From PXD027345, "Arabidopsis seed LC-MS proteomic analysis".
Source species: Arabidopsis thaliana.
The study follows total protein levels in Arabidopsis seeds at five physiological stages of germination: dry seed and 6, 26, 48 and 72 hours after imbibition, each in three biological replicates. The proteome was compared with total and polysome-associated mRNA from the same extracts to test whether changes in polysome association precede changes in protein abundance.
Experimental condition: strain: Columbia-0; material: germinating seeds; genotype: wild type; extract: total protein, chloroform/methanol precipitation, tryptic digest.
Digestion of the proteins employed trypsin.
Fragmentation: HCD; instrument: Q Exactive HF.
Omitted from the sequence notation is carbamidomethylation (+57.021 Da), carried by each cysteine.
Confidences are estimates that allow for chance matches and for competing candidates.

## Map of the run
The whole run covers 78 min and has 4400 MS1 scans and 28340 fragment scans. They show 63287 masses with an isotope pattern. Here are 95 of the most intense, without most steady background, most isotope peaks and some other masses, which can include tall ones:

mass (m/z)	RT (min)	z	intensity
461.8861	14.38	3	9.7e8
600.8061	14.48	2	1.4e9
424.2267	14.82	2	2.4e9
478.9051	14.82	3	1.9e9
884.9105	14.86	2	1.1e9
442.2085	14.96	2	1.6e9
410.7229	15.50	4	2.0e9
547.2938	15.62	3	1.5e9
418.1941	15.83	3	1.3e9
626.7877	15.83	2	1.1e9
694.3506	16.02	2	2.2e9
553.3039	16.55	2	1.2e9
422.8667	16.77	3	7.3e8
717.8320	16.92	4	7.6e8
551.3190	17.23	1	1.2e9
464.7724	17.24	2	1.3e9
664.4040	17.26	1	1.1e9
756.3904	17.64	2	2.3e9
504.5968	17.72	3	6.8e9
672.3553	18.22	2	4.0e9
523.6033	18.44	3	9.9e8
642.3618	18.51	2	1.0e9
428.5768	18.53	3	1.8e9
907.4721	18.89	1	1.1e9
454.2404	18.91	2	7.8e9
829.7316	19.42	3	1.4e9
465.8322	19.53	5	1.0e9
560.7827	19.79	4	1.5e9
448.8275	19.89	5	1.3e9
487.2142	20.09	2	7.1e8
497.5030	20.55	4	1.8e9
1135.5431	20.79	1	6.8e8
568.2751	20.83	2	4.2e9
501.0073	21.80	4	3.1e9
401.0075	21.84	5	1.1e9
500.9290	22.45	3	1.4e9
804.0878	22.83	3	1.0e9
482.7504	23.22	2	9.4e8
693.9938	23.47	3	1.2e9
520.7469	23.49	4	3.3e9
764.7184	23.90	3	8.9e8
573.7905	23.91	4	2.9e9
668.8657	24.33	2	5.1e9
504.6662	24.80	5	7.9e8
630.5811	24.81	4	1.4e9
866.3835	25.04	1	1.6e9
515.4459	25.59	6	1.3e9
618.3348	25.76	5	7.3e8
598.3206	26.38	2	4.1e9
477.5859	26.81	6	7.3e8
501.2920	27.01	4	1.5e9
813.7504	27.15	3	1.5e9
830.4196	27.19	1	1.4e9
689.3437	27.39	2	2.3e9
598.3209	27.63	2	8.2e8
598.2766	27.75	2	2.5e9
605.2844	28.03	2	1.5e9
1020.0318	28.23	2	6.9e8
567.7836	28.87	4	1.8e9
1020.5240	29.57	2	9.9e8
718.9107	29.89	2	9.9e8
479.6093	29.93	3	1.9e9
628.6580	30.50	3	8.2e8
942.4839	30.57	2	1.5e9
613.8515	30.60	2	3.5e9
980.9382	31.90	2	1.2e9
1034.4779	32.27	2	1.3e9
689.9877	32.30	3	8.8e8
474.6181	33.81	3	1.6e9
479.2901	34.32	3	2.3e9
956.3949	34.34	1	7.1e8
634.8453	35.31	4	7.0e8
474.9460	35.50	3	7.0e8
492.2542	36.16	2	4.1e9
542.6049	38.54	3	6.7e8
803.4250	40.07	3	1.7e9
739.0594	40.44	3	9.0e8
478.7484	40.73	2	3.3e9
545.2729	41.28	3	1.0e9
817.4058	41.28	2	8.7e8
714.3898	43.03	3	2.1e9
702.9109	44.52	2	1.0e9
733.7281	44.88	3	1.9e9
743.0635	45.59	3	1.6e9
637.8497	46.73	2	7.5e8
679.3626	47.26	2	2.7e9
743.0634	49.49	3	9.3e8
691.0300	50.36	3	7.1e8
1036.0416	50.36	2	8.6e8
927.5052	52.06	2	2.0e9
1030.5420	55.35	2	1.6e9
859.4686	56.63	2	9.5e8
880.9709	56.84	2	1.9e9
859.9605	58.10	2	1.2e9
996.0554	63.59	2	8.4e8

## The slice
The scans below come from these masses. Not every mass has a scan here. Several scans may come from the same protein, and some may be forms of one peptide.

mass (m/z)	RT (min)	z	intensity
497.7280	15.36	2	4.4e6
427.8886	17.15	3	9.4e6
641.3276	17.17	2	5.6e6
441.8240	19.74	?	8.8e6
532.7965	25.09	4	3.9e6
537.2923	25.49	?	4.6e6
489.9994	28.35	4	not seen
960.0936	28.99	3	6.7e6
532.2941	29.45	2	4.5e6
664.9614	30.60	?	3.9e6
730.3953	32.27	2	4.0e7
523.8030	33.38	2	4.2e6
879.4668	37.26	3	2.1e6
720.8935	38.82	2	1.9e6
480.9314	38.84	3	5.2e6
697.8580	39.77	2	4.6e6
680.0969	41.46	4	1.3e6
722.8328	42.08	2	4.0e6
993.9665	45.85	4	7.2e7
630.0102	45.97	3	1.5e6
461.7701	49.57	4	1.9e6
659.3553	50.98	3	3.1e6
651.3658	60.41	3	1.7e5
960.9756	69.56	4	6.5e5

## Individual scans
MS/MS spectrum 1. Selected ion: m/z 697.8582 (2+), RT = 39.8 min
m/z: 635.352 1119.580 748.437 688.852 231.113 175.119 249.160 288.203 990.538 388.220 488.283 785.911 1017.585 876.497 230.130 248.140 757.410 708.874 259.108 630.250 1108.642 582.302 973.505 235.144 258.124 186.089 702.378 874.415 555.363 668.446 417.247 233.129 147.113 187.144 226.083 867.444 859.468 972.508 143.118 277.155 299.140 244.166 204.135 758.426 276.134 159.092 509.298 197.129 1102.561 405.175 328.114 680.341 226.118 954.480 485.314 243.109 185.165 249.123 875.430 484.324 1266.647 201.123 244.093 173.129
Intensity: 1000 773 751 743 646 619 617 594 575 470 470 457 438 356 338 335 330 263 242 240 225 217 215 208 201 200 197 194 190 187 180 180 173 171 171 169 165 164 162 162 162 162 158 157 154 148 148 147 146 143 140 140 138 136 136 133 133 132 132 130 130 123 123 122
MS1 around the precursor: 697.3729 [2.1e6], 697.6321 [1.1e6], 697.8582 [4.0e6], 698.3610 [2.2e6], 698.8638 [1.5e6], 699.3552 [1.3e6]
First choice: QFENQLFAEIR (high)
Source protein: Prolyl endopeptidase (C24_LOCUS4033, A0A5S9WNP3)
Annotated peaks:
- y1, 175.119
- int. EN-H2O, 226.083
- int. NQ, 243.109
- int. EN, 244.093
- a2, 248.140
- b2-H2O, 258.124
- b2-NH3, 259.108
- b2, 276.134
- y2, 288.203
- b3, 405.175
- y3, 417.247
- y4, 488.283
- b5-NH3, 630.250
- y5, 635.352
- p-H2O++, 688.852
- y6, 748.437
- y7-NH3, 859.468
- y7, 876.497
- y8-NH3, 973.505
- y8, 990.538
- y9-NH3, 1102.561
- y9, 1119.580
- y10, 1266.647

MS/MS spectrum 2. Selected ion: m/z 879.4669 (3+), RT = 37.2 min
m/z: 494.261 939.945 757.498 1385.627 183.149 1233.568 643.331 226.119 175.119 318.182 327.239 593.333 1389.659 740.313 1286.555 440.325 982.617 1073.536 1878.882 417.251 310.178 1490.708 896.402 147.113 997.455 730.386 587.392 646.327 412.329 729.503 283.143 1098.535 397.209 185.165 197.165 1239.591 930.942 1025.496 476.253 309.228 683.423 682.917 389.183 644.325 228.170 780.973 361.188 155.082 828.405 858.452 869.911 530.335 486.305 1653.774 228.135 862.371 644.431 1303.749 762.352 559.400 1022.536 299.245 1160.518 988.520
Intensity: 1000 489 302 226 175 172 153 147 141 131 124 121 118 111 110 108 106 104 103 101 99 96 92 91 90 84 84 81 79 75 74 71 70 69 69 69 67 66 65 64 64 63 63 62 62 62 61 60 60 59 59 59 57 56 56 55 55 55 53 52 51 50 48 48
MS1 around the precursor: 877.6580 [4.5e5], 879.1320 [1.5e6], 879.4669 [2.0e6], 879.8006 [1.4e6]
First choice: KVVIFGLPGAYTGVCSQQHVPSYK as its M+1 isotope (high)
Source protein: Peroxiredoxin-2F, mitochondrial (PRXIIF, Q9M7T0)
Annotated peaks:
- y1, 147.113
- int. PG, 155.082
- int. PGA, 226.119
- b2, 228.170
- a3, 299.245
- b3-H2O, 309.228
- y2, 310.178
- int. IFG, 318.182
- b3, 327.239
- int. PGAY, 389.183
- y3, 397.209
- a4, 412.329
- int. VIFG, 417.251
- b4, 440.325
- y4-H2O, 476.253
- y4, 494.261
- a5, 559.400
- b5, 587.392
- y5, 593.333
- a7, 729.503
- y6, 730.386
- b7, 757.498
- y7, 858.452
- y17-H2O++, 930.942
- y17++, 939.945
- b10, 982.617
- y9, 1073.536
- y20++, 1098.535
- y10, 1233.568
- b13, 1303.749
- y12, 1389.659
- y13, 1490.708
- y14, 1653.774
- y17, 1878.882

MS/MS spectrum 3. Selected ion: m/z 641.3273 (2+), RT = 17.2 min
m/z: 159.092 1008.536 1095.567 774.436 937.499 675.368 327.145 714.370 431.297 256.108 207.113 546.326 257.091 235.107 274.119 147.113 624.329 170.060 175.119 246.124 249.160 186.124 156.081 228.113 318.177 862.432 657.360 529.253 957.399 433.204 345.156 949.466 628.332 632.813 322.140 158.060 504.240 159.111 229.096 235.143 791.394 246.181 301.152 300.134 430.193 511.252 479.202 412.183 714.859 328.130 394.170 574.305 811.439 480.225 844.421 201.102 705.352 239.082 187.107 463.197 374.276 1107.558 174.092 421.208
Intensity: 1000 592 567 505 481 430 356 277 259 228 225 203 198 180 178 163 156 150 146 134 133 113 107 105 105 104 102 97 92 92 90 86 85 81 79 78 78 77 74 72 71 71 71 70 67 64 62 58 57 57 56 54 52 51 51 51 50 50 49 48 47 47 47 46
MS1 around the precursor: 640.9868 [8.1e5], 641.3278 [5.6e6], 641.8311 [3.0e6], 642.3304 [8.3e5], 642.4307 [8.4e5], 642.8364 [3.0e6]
First choice: WSAYVEDGKVK (high)
Source protein: Peroxiredoxin-2F, mitochondrial (PRXIIF, Q9M7T0)
Annotated peaks:
- y1, 147.113
- imm W, 159.092
- int. GK, 186.124
- int. AY-CO, 207.113
- int. AY, 235.107
- a2, 246.124
- y2, 246.181
- b2-H2O, 256.108
- b2, 274.119
- int. DGK, 301.152
- int. SAY, 322.140
- b3-H2O, 327.145
- b3, 345.156
- y3, 374.276
- int. SAYV, 421.208
- int. EDGK, 430.193
- y4, 431.297
- y5, 546.326
- p-NH3++, 632.813
- y6-H2O, 657.360
- y6, 675.368
- y7, 774.436
- y8, 937.499
- y9, 1008.536
- y10, 1095.567

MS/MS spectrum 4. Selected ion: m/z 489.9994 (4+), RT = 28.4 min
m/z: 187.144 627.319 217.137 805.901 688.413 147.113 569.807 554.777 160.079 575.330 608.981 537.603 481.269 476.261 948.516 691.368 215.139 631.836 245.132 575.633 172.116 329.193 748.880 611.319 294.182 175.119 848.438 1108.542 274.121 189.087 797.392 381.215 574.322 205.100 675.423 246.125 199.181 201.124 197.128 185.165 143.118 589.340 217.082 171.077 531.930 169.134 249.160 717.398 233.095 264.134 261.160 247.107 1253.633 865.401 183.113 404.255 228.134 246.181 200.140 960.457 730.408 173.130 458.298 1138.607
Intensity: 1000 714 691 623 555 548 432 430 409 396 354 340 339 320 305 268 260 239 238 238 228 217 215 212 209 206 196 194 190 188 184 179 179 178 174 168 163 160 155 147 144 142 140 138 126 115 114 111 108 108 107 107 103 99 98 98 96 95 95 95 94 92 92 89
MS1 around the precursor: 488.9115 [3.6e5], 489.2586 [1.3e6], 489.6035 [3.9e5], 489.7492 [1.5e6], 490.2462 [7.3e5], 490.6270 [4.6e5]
First choice: MTINDKN[+0.9840]GGRLTCISFK as its M+1 isotope (fairly high)
Source protein: MD-2-related lipid-recognition domain-containing protein (AN1_LOCUS14714, A0A654FH82)
Annotated peaks:
- y1, 147.113
- a2, 205.100
- b2, 233.095
- y2, 294.182
- y3, 381.215
- y14+++, 537.603
- y10++, 569.807
- y16+++, 608.981
- y11++, 627.319
- y12++, 691.368
- y13++, 748.880
- y14-NH3++, 797.392
- y14++, 805.901
- y10, 1138.607
- y11, 1253.633

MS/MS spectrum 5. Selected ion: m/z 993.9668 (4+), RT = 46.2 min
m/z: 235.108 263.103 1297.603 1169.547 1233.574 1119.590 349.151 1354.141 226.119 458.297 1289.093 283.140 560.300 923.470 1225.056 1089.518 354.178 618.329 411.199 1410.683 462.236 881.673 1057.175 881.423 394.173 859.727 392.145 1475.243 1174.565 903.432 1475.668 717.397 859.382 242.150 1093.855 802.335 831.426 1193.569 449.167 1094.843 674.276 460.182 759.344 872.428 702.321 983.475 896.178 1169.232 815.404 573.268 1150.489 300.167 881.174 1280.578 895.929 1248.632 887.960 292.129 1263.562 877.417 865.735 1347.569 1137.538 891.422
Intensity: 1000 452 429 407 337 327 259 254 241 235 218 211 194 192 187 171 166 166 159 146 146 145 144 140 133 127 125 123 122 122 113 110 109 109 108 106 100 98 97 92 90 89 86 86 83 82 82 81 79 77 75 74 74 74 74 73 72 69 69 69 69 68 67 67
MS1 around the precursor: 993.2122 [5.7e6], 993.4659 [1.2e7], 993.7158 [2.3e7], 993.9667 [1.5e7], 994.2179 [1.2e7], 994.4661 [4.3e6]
First choice: not identified

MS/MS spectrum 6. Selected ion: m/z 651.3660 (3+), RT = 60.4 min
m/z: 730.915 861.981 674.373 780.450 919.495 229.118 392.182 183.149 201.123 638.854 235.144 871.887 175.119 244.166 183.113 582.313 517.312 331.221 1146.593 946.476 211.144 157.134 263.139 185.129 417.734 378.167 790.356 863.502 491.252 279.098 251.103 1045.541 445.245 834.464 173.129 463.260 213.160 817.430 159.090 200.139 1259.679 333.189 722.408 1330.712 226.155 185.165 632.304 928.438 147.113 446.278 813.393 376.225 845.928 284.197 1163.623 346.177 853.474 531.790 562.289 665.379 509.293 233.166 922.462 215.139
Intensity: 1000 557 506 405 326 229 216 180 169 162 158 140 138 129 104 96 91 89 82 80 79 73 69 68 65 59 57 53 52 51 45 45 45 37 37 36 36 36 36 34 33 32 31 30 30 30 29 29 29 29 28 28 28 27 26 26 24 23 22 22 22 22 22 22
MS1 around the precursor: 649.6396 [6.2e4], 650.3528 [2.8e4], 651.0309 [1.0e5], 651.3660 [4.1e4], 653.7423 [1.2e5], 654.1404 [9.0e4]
First choice: LDYVLALTVENFLERR as its M+1 isotope (high)
Source protein: Small ribosomal subunit protein uS4z (RPS9B, Q9LXG1) (or a close relative)
Annotated peaks:
- int. LA-CO, 157.134
- y1, 175.119
- int. LA, 185.129
- int. VL-CO, 185.165
- a2, 201.123
- int. VL, 213.160
- int. LT, 215.139
- b2, 229.118
- int. YV-CO, 235.144
- int. DY-CO, 251.103
- int. YV, 263.139
- int. DY, 279.098
- int. VLA, 284.197
- y2, 331.221
- int. YVL, 376.225
- int. DYV, 378.167
- b3, 392.182
- y6++, 417.734
- b4, 491.252
- y8++, 531.790
- y9++, 582.313
- y10++, 638.854
- y11++, 674.373
- y12-NH3++, 722.408
- y12++, 730.915
- y13++, 780.450
- y6-NH3, 817.430
- y6, 834.464
- y14-NH3++, 853.474
- y14++, 861.981
- y15++, 919.495
- y7-NH3, 946.476
- y8-NH3, 1045.541
- y9-NH3, 1146.593
- y9, 1163.623
- y10-NH3, 1259.679
- y11-NH3, 1330.712

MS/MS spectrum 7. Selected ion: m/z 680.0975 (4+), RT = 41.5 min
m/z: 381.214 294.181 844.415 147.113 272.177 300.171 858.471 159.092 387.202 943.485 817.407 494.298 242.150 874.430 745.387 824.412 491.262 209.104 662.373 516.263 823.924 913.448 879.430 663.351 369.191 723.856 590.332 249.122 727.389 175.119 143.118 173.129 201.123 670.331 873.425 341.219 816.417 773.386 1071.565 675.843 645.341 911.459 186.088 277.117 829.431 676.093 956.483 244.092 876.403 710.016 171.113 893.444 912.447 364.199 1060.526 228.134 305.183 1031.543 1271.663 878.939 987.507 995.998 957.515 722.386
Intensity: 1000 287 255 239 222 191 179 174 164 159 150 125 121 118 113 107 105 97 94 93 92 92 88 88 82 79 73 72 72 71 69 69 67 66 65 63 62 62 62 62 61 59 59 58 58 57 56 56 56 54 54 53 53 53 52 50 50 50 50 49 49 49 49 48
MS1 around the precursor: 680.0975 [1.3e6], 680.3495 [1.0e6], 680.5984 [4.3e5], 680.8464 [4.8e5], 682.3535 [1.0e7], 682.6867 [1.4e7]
First choice: SAERVETAVQSLKEEFGEHVWGTK (high)
Source protein: Chlorophyll(ide) b reductase NOL, chloroplastic (NOL, Q8LEU3)
Annotated peaks:
- y1, 147.113
- imm W, 159.092
- y3, 305.183
- y6++, 364.199
- y4, 491.262
- y5, 590.332
- p-NH3++++, 675.843
- p-NH3++++ 13C, 676.093
- b19+++, 710.016
- y12++, 723.856
- y6, 727.389
- a7, 745.387
- b7, 773.386
- y14++, 823.924
- b15++, 829.431
- b8, 844.415
- y15-H2O++, 878.939
- y15-NH3++, 879.430
- y8, 913.448
- b9, 943.485
- b18++, 995.998
- y9, 1060.526
- b12, 1271.663

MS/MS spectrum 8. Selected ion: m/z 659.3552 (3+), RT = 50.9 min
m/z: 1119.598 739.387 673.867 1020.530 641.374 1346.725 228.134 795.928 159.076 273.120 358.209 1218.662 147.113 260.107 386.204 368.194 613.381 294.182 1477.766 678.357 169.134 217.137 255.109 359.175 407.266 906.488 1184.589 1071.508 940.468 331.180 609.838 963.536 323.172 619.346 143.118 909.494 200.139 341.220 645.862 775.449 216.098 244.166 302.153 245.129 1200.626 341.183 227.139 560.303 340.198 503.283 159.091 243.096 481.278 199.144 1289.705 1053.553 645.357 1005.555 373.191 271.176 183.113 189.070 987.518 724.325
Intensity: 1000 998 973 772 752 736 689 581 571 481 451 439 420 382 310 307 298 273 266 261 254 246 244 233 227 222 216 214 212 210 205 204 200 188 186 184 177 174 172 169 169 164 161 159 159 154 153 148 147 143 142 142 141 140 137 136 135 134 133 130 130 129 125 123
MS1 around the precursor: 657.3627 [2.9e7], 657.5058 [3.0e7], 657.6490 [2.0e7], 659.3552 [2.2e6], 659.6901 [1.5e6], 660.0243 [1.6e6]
First choice: SAGGLLMGAVVNMRPDLFK (high)
Source protein: Prolyl endopeptidase (C24_LOCUS4033, A0A5S9WNP3)
Annotated peaks:
- y1, 147.113
- b2, 159.076
- int. MG, 189.070
- int. VV, 199.144
- b3, 216.098
- int. GGL, 228.134
- b4-H2O, 255.109
- int. MGA, 260.107
- b4, 273.120
- y2, 294.182
- int. LMG, 302.153
- int. GGLL, 341.220
- a5, 358.209
- int. MGAV, 359.175
- b5-H2O, 368.194
- int. LMGA, 373.191
- b5, 386.204
- y3, 407.266
- b6-H2O, 481.278
- y9++, 560.303
- y10++, 609.838
- y5, 619.346
- y11++, 645.357
- y11++ 13C, 645.862
- y12++, 673.867
- y13++, 739.387
- y6, 775.449
- y14++, 795.928
- y7, 906.488
- y17++, 909.494
- y8, 1020.530
- y9, 1119.598
- b13-NH3, 1184.589
- y10, 1218.662
- y11, 1289.705
- y12, 1346.725
- y13, 1477.766

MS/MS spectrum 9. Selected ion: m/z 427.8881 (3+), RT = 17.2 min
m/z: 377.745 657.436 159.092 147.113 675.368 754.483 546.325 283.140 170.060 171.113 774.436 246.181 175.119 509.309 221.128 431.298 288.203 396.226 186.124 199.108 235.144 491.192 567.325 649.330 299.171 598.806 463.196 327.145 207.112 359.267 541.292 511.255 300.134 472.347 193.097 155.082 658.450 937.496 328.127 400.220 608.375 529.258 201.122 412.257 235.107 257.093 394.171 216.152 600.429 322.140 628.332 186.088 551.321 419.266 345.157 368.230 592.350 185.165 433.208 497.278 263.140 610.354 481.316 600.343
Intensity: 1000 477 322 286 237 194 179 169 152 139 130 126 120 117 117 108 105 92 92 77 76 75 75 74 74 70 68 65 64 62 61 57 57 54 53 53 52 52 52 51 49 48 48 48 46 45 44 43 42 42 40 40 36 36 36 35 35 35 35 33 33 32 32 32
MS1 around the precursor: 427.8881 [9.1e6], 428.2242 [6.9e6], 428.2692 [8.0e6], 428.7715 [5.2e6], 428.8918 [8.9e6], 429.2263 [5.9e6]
Same neutral mass as scan 3, in a different charge state and at about the same time. The peaks in common include that scan's b3, y1, y2, y4, y5, y6, y7 and y8.
First choice: WSAYVEDGKVK (high)
Source protein: Peroxiredoxin-2F, mitochondrial (PRXIIF, Q9M7T0)
Annotated peaks:
- y1, 147.113
- imm W, 159.092
- y4++, 216.152
- y2, 246.181
- int. SAY, 322.140
- b3-H2O, 327.145
- b3, 345.157
- int. DGKV, 400.220
- y4, 431.298
- y5, 546.325
- y6, 675.368
- y7, 774.436
- y8, 937.496

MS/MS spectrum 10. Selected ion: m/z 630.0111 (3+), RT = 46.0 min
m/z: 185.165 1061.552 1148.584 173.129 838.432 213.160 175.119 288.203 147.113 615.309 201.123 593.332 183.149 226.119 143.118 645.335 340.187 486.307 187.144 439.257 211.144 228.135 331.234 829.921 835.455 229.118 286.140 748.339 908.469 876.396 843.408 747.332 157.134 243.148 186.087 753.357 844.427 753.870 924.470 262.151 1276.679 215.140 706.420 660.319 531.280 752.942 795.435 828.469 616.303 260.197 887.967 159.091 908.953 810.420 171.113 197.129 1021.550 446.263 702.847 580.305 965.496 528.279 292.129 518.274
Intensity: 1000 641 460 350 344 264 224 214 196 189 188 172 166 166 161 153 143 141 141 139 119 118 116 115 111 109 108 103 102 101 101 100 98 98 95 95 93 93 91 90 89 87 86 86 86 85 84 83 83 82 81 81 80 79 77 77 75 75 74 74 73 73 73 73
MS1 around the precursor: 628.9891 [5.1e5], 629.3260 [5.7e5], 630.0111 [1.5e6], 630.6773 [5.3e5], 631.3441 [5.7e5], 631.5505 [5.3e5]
First choice: LVGDLNKSPEEIFDALK (high)
Source protein: Phosphoenolpyruvate carboxylase 1 (PPC1, Q9MAH0)
Annotated peaks:
- y1, 147.113
- a2, 185.165
- int. DL-CO, 201.123
- b2, 213.160
- int. LN, 228.135
- int. DL, 229.118
- y2, 260.197
- int. GDL, 286.140
- y3, 331.234
- y4, 446.263
- b10-H2O++, 518.274
- y9++, 531.280
- y5, 593.332
- int. PEEIF, 616.303
- y6, 706.420
- y15-NH3++, 829.921
- y7, 835.455
- y15++, 838.432
- y16++, 887.967
- y9, 1061.552
- y10, 1148.584
- y11, 1276.679

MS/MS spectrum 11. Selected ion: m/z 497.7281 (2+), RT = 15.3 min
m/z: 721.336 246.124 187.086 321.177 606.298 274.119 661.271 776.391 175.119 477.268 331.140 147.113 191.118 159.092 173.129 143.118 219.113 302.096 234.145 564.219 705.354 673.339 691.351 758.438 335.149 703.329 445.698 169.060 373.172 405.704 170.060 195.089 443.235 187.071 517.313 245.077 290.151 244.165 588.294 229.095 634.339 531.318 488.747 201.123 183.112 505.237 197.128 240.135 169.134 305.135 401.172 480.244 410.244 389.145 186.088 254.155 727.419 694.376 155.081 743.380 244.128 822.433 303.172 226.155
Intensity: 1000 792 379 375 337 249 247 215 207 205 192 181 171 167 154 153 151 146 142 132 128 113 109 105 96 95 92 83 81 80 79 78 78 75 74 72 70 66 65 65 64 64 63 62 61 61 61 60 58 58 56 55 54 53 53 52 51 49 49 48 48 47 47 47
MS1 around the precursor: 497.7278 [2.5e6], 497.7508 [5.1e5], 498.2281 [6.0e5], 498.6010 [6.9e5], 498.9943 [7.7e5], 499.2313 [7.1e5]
First choice: SWDEGVSSK (high)
Source protein: Peroxiredoxin-2F, mitochondrial (PRXIIF, Q9M7T0)
Annotated peaks:
- y1, 147.113
- imm W, 159.092
- int. EG-H2O, 169.060
- int. EG, 187.071
- y2, 234.145
- int. GVS, 244.128
- int. DE, 245.077
- a2, 246.124
- b2, 274.119
- int. DEG, 302.096
- y3, 321.177
- int. EGVS, 373.172
- b3, 389.145
- y8-NH3++, 445.698
- y5, 477.268
- y6-H2O, 588.294
- y7-H2O, 703.329
- y7, 721.336

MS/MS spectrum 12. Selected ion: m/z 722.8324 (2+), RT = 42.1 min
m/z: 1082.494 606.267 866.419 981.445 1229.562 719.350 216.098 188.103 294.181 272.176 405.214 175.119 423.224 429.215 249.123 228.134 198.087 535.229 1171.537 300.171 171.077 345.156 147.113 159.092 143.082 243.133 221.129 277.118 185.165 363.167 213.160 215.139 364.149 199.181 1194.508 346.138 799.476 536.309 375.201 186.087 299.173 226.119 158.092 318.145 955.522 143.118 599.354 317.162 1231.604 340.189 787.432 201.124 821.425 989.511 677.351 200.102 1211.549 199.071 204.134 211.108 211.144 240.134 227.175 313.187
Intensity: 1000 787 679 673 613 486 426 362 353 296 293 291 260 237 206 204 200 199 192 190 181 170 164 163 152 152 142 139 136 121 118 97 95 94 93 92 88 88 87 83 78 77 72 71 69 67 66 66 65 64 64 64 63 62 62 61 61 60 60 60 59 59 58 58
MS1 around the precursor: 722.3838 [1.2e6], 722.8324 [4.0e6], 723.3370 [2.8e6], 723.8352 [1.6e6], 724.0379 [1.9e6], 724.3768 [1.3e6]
First choice: NTFTDFIACAER (high)
Source protein: Prolyl endopeptidase (C24_LOCUS4033, A0A5S9WNP3)
Annotated peaks:
- y1-NH3, 158.092
- y1, 175.119
- a2, 188.103
- b2-H2O, 198.087
- b2-NH3, 199.071
- b2, 216.098
- int. TF-CO, 221.129
- int. TF, 249.123
- b3-H2O, 345.156
- b3-NH3, 346.138
- b3, 363.167
- int. FTD, 364.149
- y3, 375.201
- y4, 535.229
- y5, 606.267
- y6, 719.350
- y7, 866.419
- y8, 981.445
- y9, 1082.494
- y10-H2O, 1211.549
- y10, 1229.562

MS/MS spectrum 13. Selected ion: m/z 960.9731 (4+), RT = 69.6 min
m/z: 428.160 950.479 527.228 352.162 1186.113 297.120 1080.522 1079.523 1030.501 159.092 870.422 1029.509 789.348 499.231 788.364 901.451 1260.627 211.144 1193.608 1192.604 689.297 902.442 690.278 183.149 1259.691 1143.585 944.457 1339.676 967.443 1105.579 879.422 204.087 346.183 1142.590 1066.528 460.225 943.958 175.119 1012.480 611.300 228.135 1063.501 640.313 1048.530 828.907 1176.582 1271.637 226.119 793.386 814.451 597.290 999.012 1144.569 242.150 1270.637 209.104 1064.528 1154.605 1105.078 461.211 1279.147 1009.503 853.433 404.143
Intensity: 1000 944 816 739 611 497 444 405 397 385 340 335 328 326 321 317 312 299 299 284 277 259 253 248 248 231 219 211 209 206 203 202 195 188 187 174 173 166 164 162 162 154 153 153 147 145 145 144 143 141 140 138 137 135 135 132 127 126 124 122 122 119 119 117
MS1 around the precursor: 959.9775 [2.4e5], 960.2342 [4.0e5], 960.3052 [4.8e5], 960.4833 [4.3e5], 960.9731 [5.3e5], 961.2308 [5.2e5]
First choice: AHQLLSN[+0.9840]GHSDVPVEATFINLEQFLEPLELCYR (medium) or AHQ[+0.9840]LLSNGHSDVPVEATFINLEQFLEPLELCYR (very low)
Too few site-determining ions to place the modification firmly.
Source protein: Phosphoenolpyruvate carboxylase 1 (PPC1, Q9MAH0)
Annotated peaks (top candidate):
- y1, 175.119
- b2, 209.104
- y4, 611.300
- b15++, 793.386
- b16++, 828.907
- y6, 853.433
- b17-H2O++, 870.422
- b17++, 879.422
- b18-H2O++, 943.958
- b18-NH3++, 944.457
- y7, 950.479
- b19++, 1009.503
- y27+++, 1064.528
- b20++, 1066.528
- y8, 1079.523
- y8 13C, 1080.522
- y9, 1192.604
- y9 13C, 1193.608
- y10, 1339.676

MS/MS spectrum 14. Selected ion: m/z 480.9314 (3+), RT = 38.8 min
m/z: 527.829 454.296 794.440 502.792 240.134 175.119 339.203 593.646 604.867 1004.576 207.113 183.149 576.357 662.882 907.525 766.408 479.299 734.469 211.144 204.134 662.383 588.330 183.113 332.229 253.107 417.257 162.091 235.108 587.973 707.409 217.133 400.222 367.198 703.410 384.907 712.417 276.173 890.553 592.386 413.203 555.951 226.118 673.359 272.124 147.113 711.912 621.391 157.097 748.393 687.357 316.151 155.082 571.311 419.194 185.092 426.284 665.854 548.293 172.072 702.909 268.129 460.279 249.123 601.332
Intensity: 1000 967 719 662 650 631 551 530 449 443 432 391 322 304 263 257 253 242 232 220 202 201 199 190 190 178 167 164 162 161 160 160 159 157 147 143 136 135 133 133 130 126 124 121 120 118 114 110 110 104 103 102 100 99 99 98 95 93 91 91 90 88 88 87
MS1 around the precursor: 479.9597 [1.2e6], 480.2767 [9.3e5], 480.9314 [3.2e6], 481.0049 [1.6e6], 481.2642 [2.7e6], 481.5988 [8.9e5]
First choice: FSTTPLSDIFKGK (high)
Source protein: Peroxiredoxin-2F, mitochondrial (PRXIIF, Q9M7T0)
Annotated peaks:
- y1, 147.113
- y2, 204.134
- a2, 207.113
- b2, 235.108
- int. LSD, 316.151
- y3, 332.229
- int. PLSD, 413.203
- b4-H2O, 419.194
- y4, 479.299
- y9++, 502.792
- y5, 592.386
- int. PLSDIF, 673.359
- y6, 707.409
- y7, 794.440
- y8, 907.525
- y9, 1004.576

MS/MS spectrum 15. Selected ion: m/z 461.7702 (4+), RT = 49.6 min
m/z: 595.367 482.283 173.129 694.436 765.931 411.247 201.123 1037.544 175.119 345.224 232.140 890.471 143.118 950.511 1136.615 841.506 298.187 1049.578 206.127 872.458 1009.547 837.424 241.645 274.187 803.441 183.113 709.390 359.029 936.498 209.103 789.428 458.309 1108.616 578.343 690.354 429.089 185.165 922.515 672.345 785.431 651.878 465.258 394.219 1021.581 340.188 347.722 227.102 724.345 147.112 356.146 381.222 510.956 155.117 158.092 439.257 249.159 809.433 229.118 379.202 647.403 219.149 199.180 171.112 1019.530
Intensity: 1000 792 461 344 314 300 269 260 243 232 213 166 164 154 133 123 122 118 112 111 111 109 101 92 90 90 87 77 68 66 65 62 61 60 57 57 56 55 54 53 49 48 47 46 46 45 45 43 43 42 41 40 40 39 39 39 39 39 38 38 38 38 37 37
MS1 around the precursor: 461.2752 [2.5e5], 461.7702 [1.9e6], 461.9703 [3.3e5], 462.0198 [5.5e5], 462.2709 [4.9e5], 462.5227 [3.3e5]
First choice: LSLLDRGFTFVIAHVR (high)
Source protein: Prolyl endopeptidase (C24_LOCUS4033, A0A5S9WNP3)
Annotated peaks:
- y1-NH3, 158.092
- a2, 173.129
- y1, 175.119
- b2-H2O, 183.113
- b2, 201.123
- y3++, 206.127
- int. AH, 209.103
- int. LD, 229.118
- y4++, 241.645
- y2, 274.187
- y5++, 298.187
- y6++, 347.722
- y3-NH3, 394.219
- y3, 411.247
- y4-NH3, 465.258
- y4, 482.283
- y13+++, 510.956
- y5-NH3, 578.343
- y5, 595.367
- y11++, 651.878
- y6, 694.436
- y12++, 709.390
- y13++, 765.931
- y7, 841.506

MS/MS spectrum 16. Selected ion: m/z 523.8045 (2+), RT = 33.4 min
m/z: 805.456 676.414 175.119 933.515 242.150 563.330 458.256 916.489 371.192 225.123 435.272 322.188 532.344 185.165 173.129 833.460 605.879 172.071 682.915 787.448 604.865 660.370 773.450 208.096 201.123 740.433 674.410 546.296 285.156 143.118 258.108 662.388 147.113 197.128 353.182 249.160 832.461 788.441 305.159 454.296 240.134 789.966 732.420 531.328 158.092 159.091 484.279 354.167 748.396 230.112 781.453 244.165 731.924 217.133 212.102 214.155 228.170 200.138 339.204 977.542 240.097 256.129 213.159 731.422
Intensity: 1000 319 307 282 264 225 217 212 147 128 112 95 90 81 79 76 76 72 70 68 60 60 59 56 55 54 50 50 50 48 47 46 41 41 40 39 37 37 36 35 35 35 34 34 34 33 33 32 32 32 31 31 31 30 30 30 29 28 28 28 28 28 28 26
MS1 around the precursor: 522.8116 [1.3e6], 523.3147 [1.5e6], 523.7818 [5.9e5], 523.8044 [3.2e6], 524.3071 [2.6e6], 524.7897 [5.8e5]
First choice: IQEIQLFR (high)
Source protein: Prolyl endopeptidase (C24_LOCUS4033, A0A5S9WNP3)
Annotated peaks:
- y1-NH3, 158.092
- y1, 175.119
- a2, 214.155
- b2-NH3, 225.123
- int. QE-CO, 230.112
- int. QE-H2O, 240.097
- b2, 242.150
- int. QE, 258.108
- y2-NH3, 305.159
- y2, 322.188
- b3-H2O, 353.182
- b3-NH3, 354.167
- b3, 371.192
- y3, 435.272
- y7-H2O++, 458.256
- b4, 484.279
- y4, 563.330
- y5, 676.414
- y6-H2O, 787.448
- y6, 805.456
- y7-NH3, 916.489
- y7, 933.515

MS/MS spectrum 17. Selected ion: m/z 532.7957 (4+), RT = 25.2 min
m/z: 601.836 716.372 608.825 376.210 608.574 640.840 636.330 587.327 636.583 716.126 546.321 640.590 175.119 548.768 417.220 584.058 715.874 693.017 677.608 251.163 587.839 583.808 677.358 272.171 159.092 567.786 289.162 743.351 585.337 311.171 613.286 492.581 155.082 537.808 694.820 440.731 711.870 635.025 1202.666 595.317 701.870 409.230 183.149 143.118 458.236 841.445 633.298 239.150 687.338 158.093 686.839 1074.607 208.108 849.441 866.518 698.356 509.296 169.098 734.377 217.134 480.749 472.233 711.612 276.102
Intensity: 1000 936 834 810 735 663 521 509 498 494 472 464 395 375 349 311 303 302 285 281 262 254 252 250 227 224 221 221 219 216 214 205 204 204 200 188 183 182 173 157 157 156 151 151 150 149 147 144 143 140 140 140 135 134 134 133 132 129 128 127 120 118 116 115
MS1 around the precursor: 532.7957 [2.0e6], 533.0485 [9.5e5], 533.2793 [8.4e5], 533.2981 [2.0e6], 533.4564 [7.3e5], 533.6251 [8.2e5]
First choice: ITVHRLPAEGQPLEGLQGGR (fairly high)
Source protein: Prolyl endopeptidase (C24_LOCUS4033, A0A5S9WNP3)
Annotated peaks:
- y1-NH3, 158.093
- y1, 175.119
- b4-H2O++, 217.134
- y3, 289.162
- y4, 417.220
- b9++, 509.296
- b10++, 537.808
- y6, 587.327
- b11++, 601.836
- y7-H2O, 698.356
- y7, 716.372
- b10, 1074.607
- b11, 1202.666

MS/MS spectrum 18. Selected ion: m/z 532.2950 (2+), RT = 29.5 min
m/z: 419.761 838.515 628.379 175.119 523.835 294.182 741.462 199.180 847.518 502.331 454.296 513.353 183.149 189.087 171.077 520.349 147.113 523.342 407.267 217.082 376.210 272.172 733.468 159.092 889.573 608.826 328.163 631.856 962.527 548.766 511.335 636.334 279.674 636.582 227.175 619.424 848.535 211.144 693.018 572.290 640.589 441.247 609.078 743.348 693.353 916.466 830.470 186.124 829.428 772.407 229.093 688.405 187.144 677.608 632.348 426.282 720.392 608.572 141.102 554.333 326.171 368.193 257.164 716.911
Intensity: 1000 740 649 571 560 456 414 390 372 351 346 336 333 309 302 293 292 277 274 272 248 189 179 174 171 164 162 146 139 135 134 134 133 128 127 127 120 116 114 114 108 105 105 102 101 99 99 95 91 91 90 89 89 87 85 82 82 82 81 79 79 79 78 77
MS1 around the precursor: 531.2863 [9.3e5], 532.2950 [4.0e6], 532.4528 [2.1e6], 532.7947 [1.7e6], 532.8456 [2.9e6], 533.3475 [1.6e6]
First choice: TDNNVLLFK (high)
Source protein: Prolyl endopeptidase (C24_LOCUS4033, A0A5S9WNP3)
Annotated peaks:
- y1, 147.113
- a2, 189.087
- b2, 217.082
- y2, 294.182
- int. NNV, 328.163
- y3, 407.267
- int. NNVL, 441.247
- y4, 520.349
- y5, 619.424
- y6, 733.468
- y7-NH3, 830.470
- y7, 847.518
- y8, 962.527
Probable co-eluting peptide: LLPLDLRPK/2 at m/z 532.85, with b2 227.175, y4 513.353, y5 628.379, y6 741.462, y7 838.515

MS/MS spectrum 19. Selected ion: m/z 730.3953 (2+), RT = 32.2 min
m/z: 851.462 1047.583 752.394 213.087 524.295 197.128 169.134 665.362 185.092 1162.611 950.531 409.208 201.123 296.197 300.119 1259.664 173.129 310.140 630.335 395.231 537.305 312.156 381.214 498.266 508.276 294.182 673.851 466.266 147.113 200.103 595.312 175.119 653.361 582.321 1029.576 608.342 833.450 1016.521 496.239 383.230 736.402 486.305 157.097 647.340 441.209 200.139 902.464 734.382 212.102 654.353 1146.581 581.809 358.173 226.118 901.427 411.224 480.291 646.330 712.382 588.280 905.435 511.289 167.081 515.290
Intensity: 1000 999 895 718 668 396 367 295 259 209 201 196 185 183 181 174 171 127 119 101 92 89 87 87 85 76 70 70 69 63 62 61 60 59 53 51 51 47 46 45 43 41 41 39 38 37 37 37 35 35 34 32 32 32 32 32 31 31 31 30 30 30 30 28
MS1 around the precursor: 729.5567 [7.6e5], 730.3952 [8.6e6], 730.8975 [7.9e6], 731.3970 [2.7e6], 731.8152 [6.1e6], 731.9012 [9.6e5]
First choice: ISPDPVVSGAAATFK (high)
Source protein: MD-2-related lipid-recognition domain-containing protein (AN1_LOCUS14714, A0A654FH82)
Annotated peaks:
- y1, 147.113
- int. SP-CO, 157.097
- int. SP-H2O, 167.081
- int. PV-CO, 169.134
- a2, 173.129
- int. SP, 185.092
- int. PV, 197.128
- int. GAA, 200.103
- b2, 201.123
- int. PD, 213.087
- y2, 294.182
- int. PVV, 296.197
- int. SPD, 300.119
- int. PDP, 310.140
- int. DPV, 312.156
- int. PVVS, 383.230
- y3, 395.231
- int. PDPV, 409.208
- int. DPVV, 411.224
- y4, 466.266
- int. PDPVV, 508.276
- int. PVVSGA, 511.289
- y11-H2O++, 515.290
- y11++, 524.295
- y5, 537.305
- y12++, 581.809
- int. PDPVVS, 595.312
- y6, 608.342
- y13++, 630.335
- y7, 665.362
- y14++, 673.851
- y8-H2O, 734.382
- y8, 752.394
- y9-H2O, 833.450
- y9, 851.462
- y10, 950.531
- y11-H2O, 1029.576
- y11, 1047.583
- y12, 1162.611
- y13, 1259.664

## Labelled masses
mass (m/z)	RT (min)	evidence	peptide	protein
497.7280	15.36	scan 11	SWDEGVSSK	PRXIIF
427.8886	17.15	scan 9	WSAYVEDGKVK	PRXIIF
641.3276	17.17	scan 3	WSAYVEDGKVK	PRXIIF
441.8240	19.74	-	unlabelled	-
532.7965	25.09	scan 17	ITVHRLPAEGQPLEGLQGGR	Prolyl endopeptidase (A0A5S9WNP3)
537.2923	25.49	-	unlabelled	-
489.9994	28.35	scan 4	MTINDKN[+0.9840]GGRLTCISFK as its M+1 isotope	MD-2-related lipid-recognition domain-containing protein (A0A654FH82)
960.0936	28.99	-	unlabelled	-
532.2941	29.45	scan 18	TDNNVLLFK	Prolyl endopeptidase (A0A5S9WNP3)
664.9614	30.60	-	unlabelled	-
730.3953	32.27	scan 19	ISPDPVVSGAAATFK	MD-2-related lipid-recognition domain-containing protein (A0A654FH82)
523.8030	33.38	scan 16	IQEIQLFR	Prolyl endopeptidase (A0A5S9WNP3)
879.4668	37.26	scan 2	KVVIFGLPGAYTGVCSQQHVPSYK as its M+1 isotope	PRXIIF
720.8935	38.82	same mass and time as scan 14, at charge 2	FSTTPLSDIFKGK	PRXIIF
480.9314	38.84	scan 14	FSTTPLSDIFKGK	PRXIIF
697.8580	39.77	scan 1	QFENQLFAEIR	Prolyl endopeptidase (A0A5S9WNP3)
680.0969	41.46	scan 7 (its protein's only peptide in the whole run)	SAERVETAVQSLKEEFGEHVWGTK	NOL (rests on one peptide)
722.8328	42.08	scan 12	NTFTDFIACAER	Prolyl endopeptidase (A0A5S9WNP3)
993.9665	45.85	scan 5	unlabelled	-
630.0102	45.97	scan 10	LVGDLNKSPEEIFDALK	PPC1
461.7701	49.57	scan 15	LSLLDRGFTFVIAHVR	Prolyl endopeptidase (A0A5S9WNP3)
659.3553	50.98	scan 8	SAGGLLMGAVVNMRPDLFK	Prolyl endopeptidase (A0A5S9WNP3)
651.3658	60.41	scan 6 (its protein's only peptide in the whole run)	LDYVLALTVENFLERR as its M+1 isotope	RPS9B (or a close relative) (rests on one peptide)
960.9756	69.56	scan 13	AHQLLSN[+0.9840]GHSDVPVEATFINLEQFLEPLELCYR (site uncertain)	PPC1

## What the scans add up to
- Scans 1, 8, 12, 15, 16, 17 and 18: 7 peptides of Prolyl endopeptidase (C24_LOCUS4033, A0A5S9WNP3). These scans cover residues 148-158, 423-430, 445-464, 582-597, 617-628, 646-664 and 751-759 of its 797 residues.
- Scans 2, 3, 9, 11 and 14: 4 peptides of Peroxiredoxin-2F, mitochondrial (PRXIIF, Q9M7T0). These scans cover residues 53-98 and 168-178 of its 201 residues.
- Scans 4 and 19: 2 peptides of MD-2-related lipid-recognition domain-containing protein (AN1_LOCUS14714, A0A654FH82). These scans cover residues 44-58 and 124-140 of its 152 residues.
- Scans 10 and 13: 2 peptides of Phosphoenolpyruvate carboxylase 1 (PPC1, Q9MAH0). These scans cover residues 146-162 and 385-417 of its 967 residues.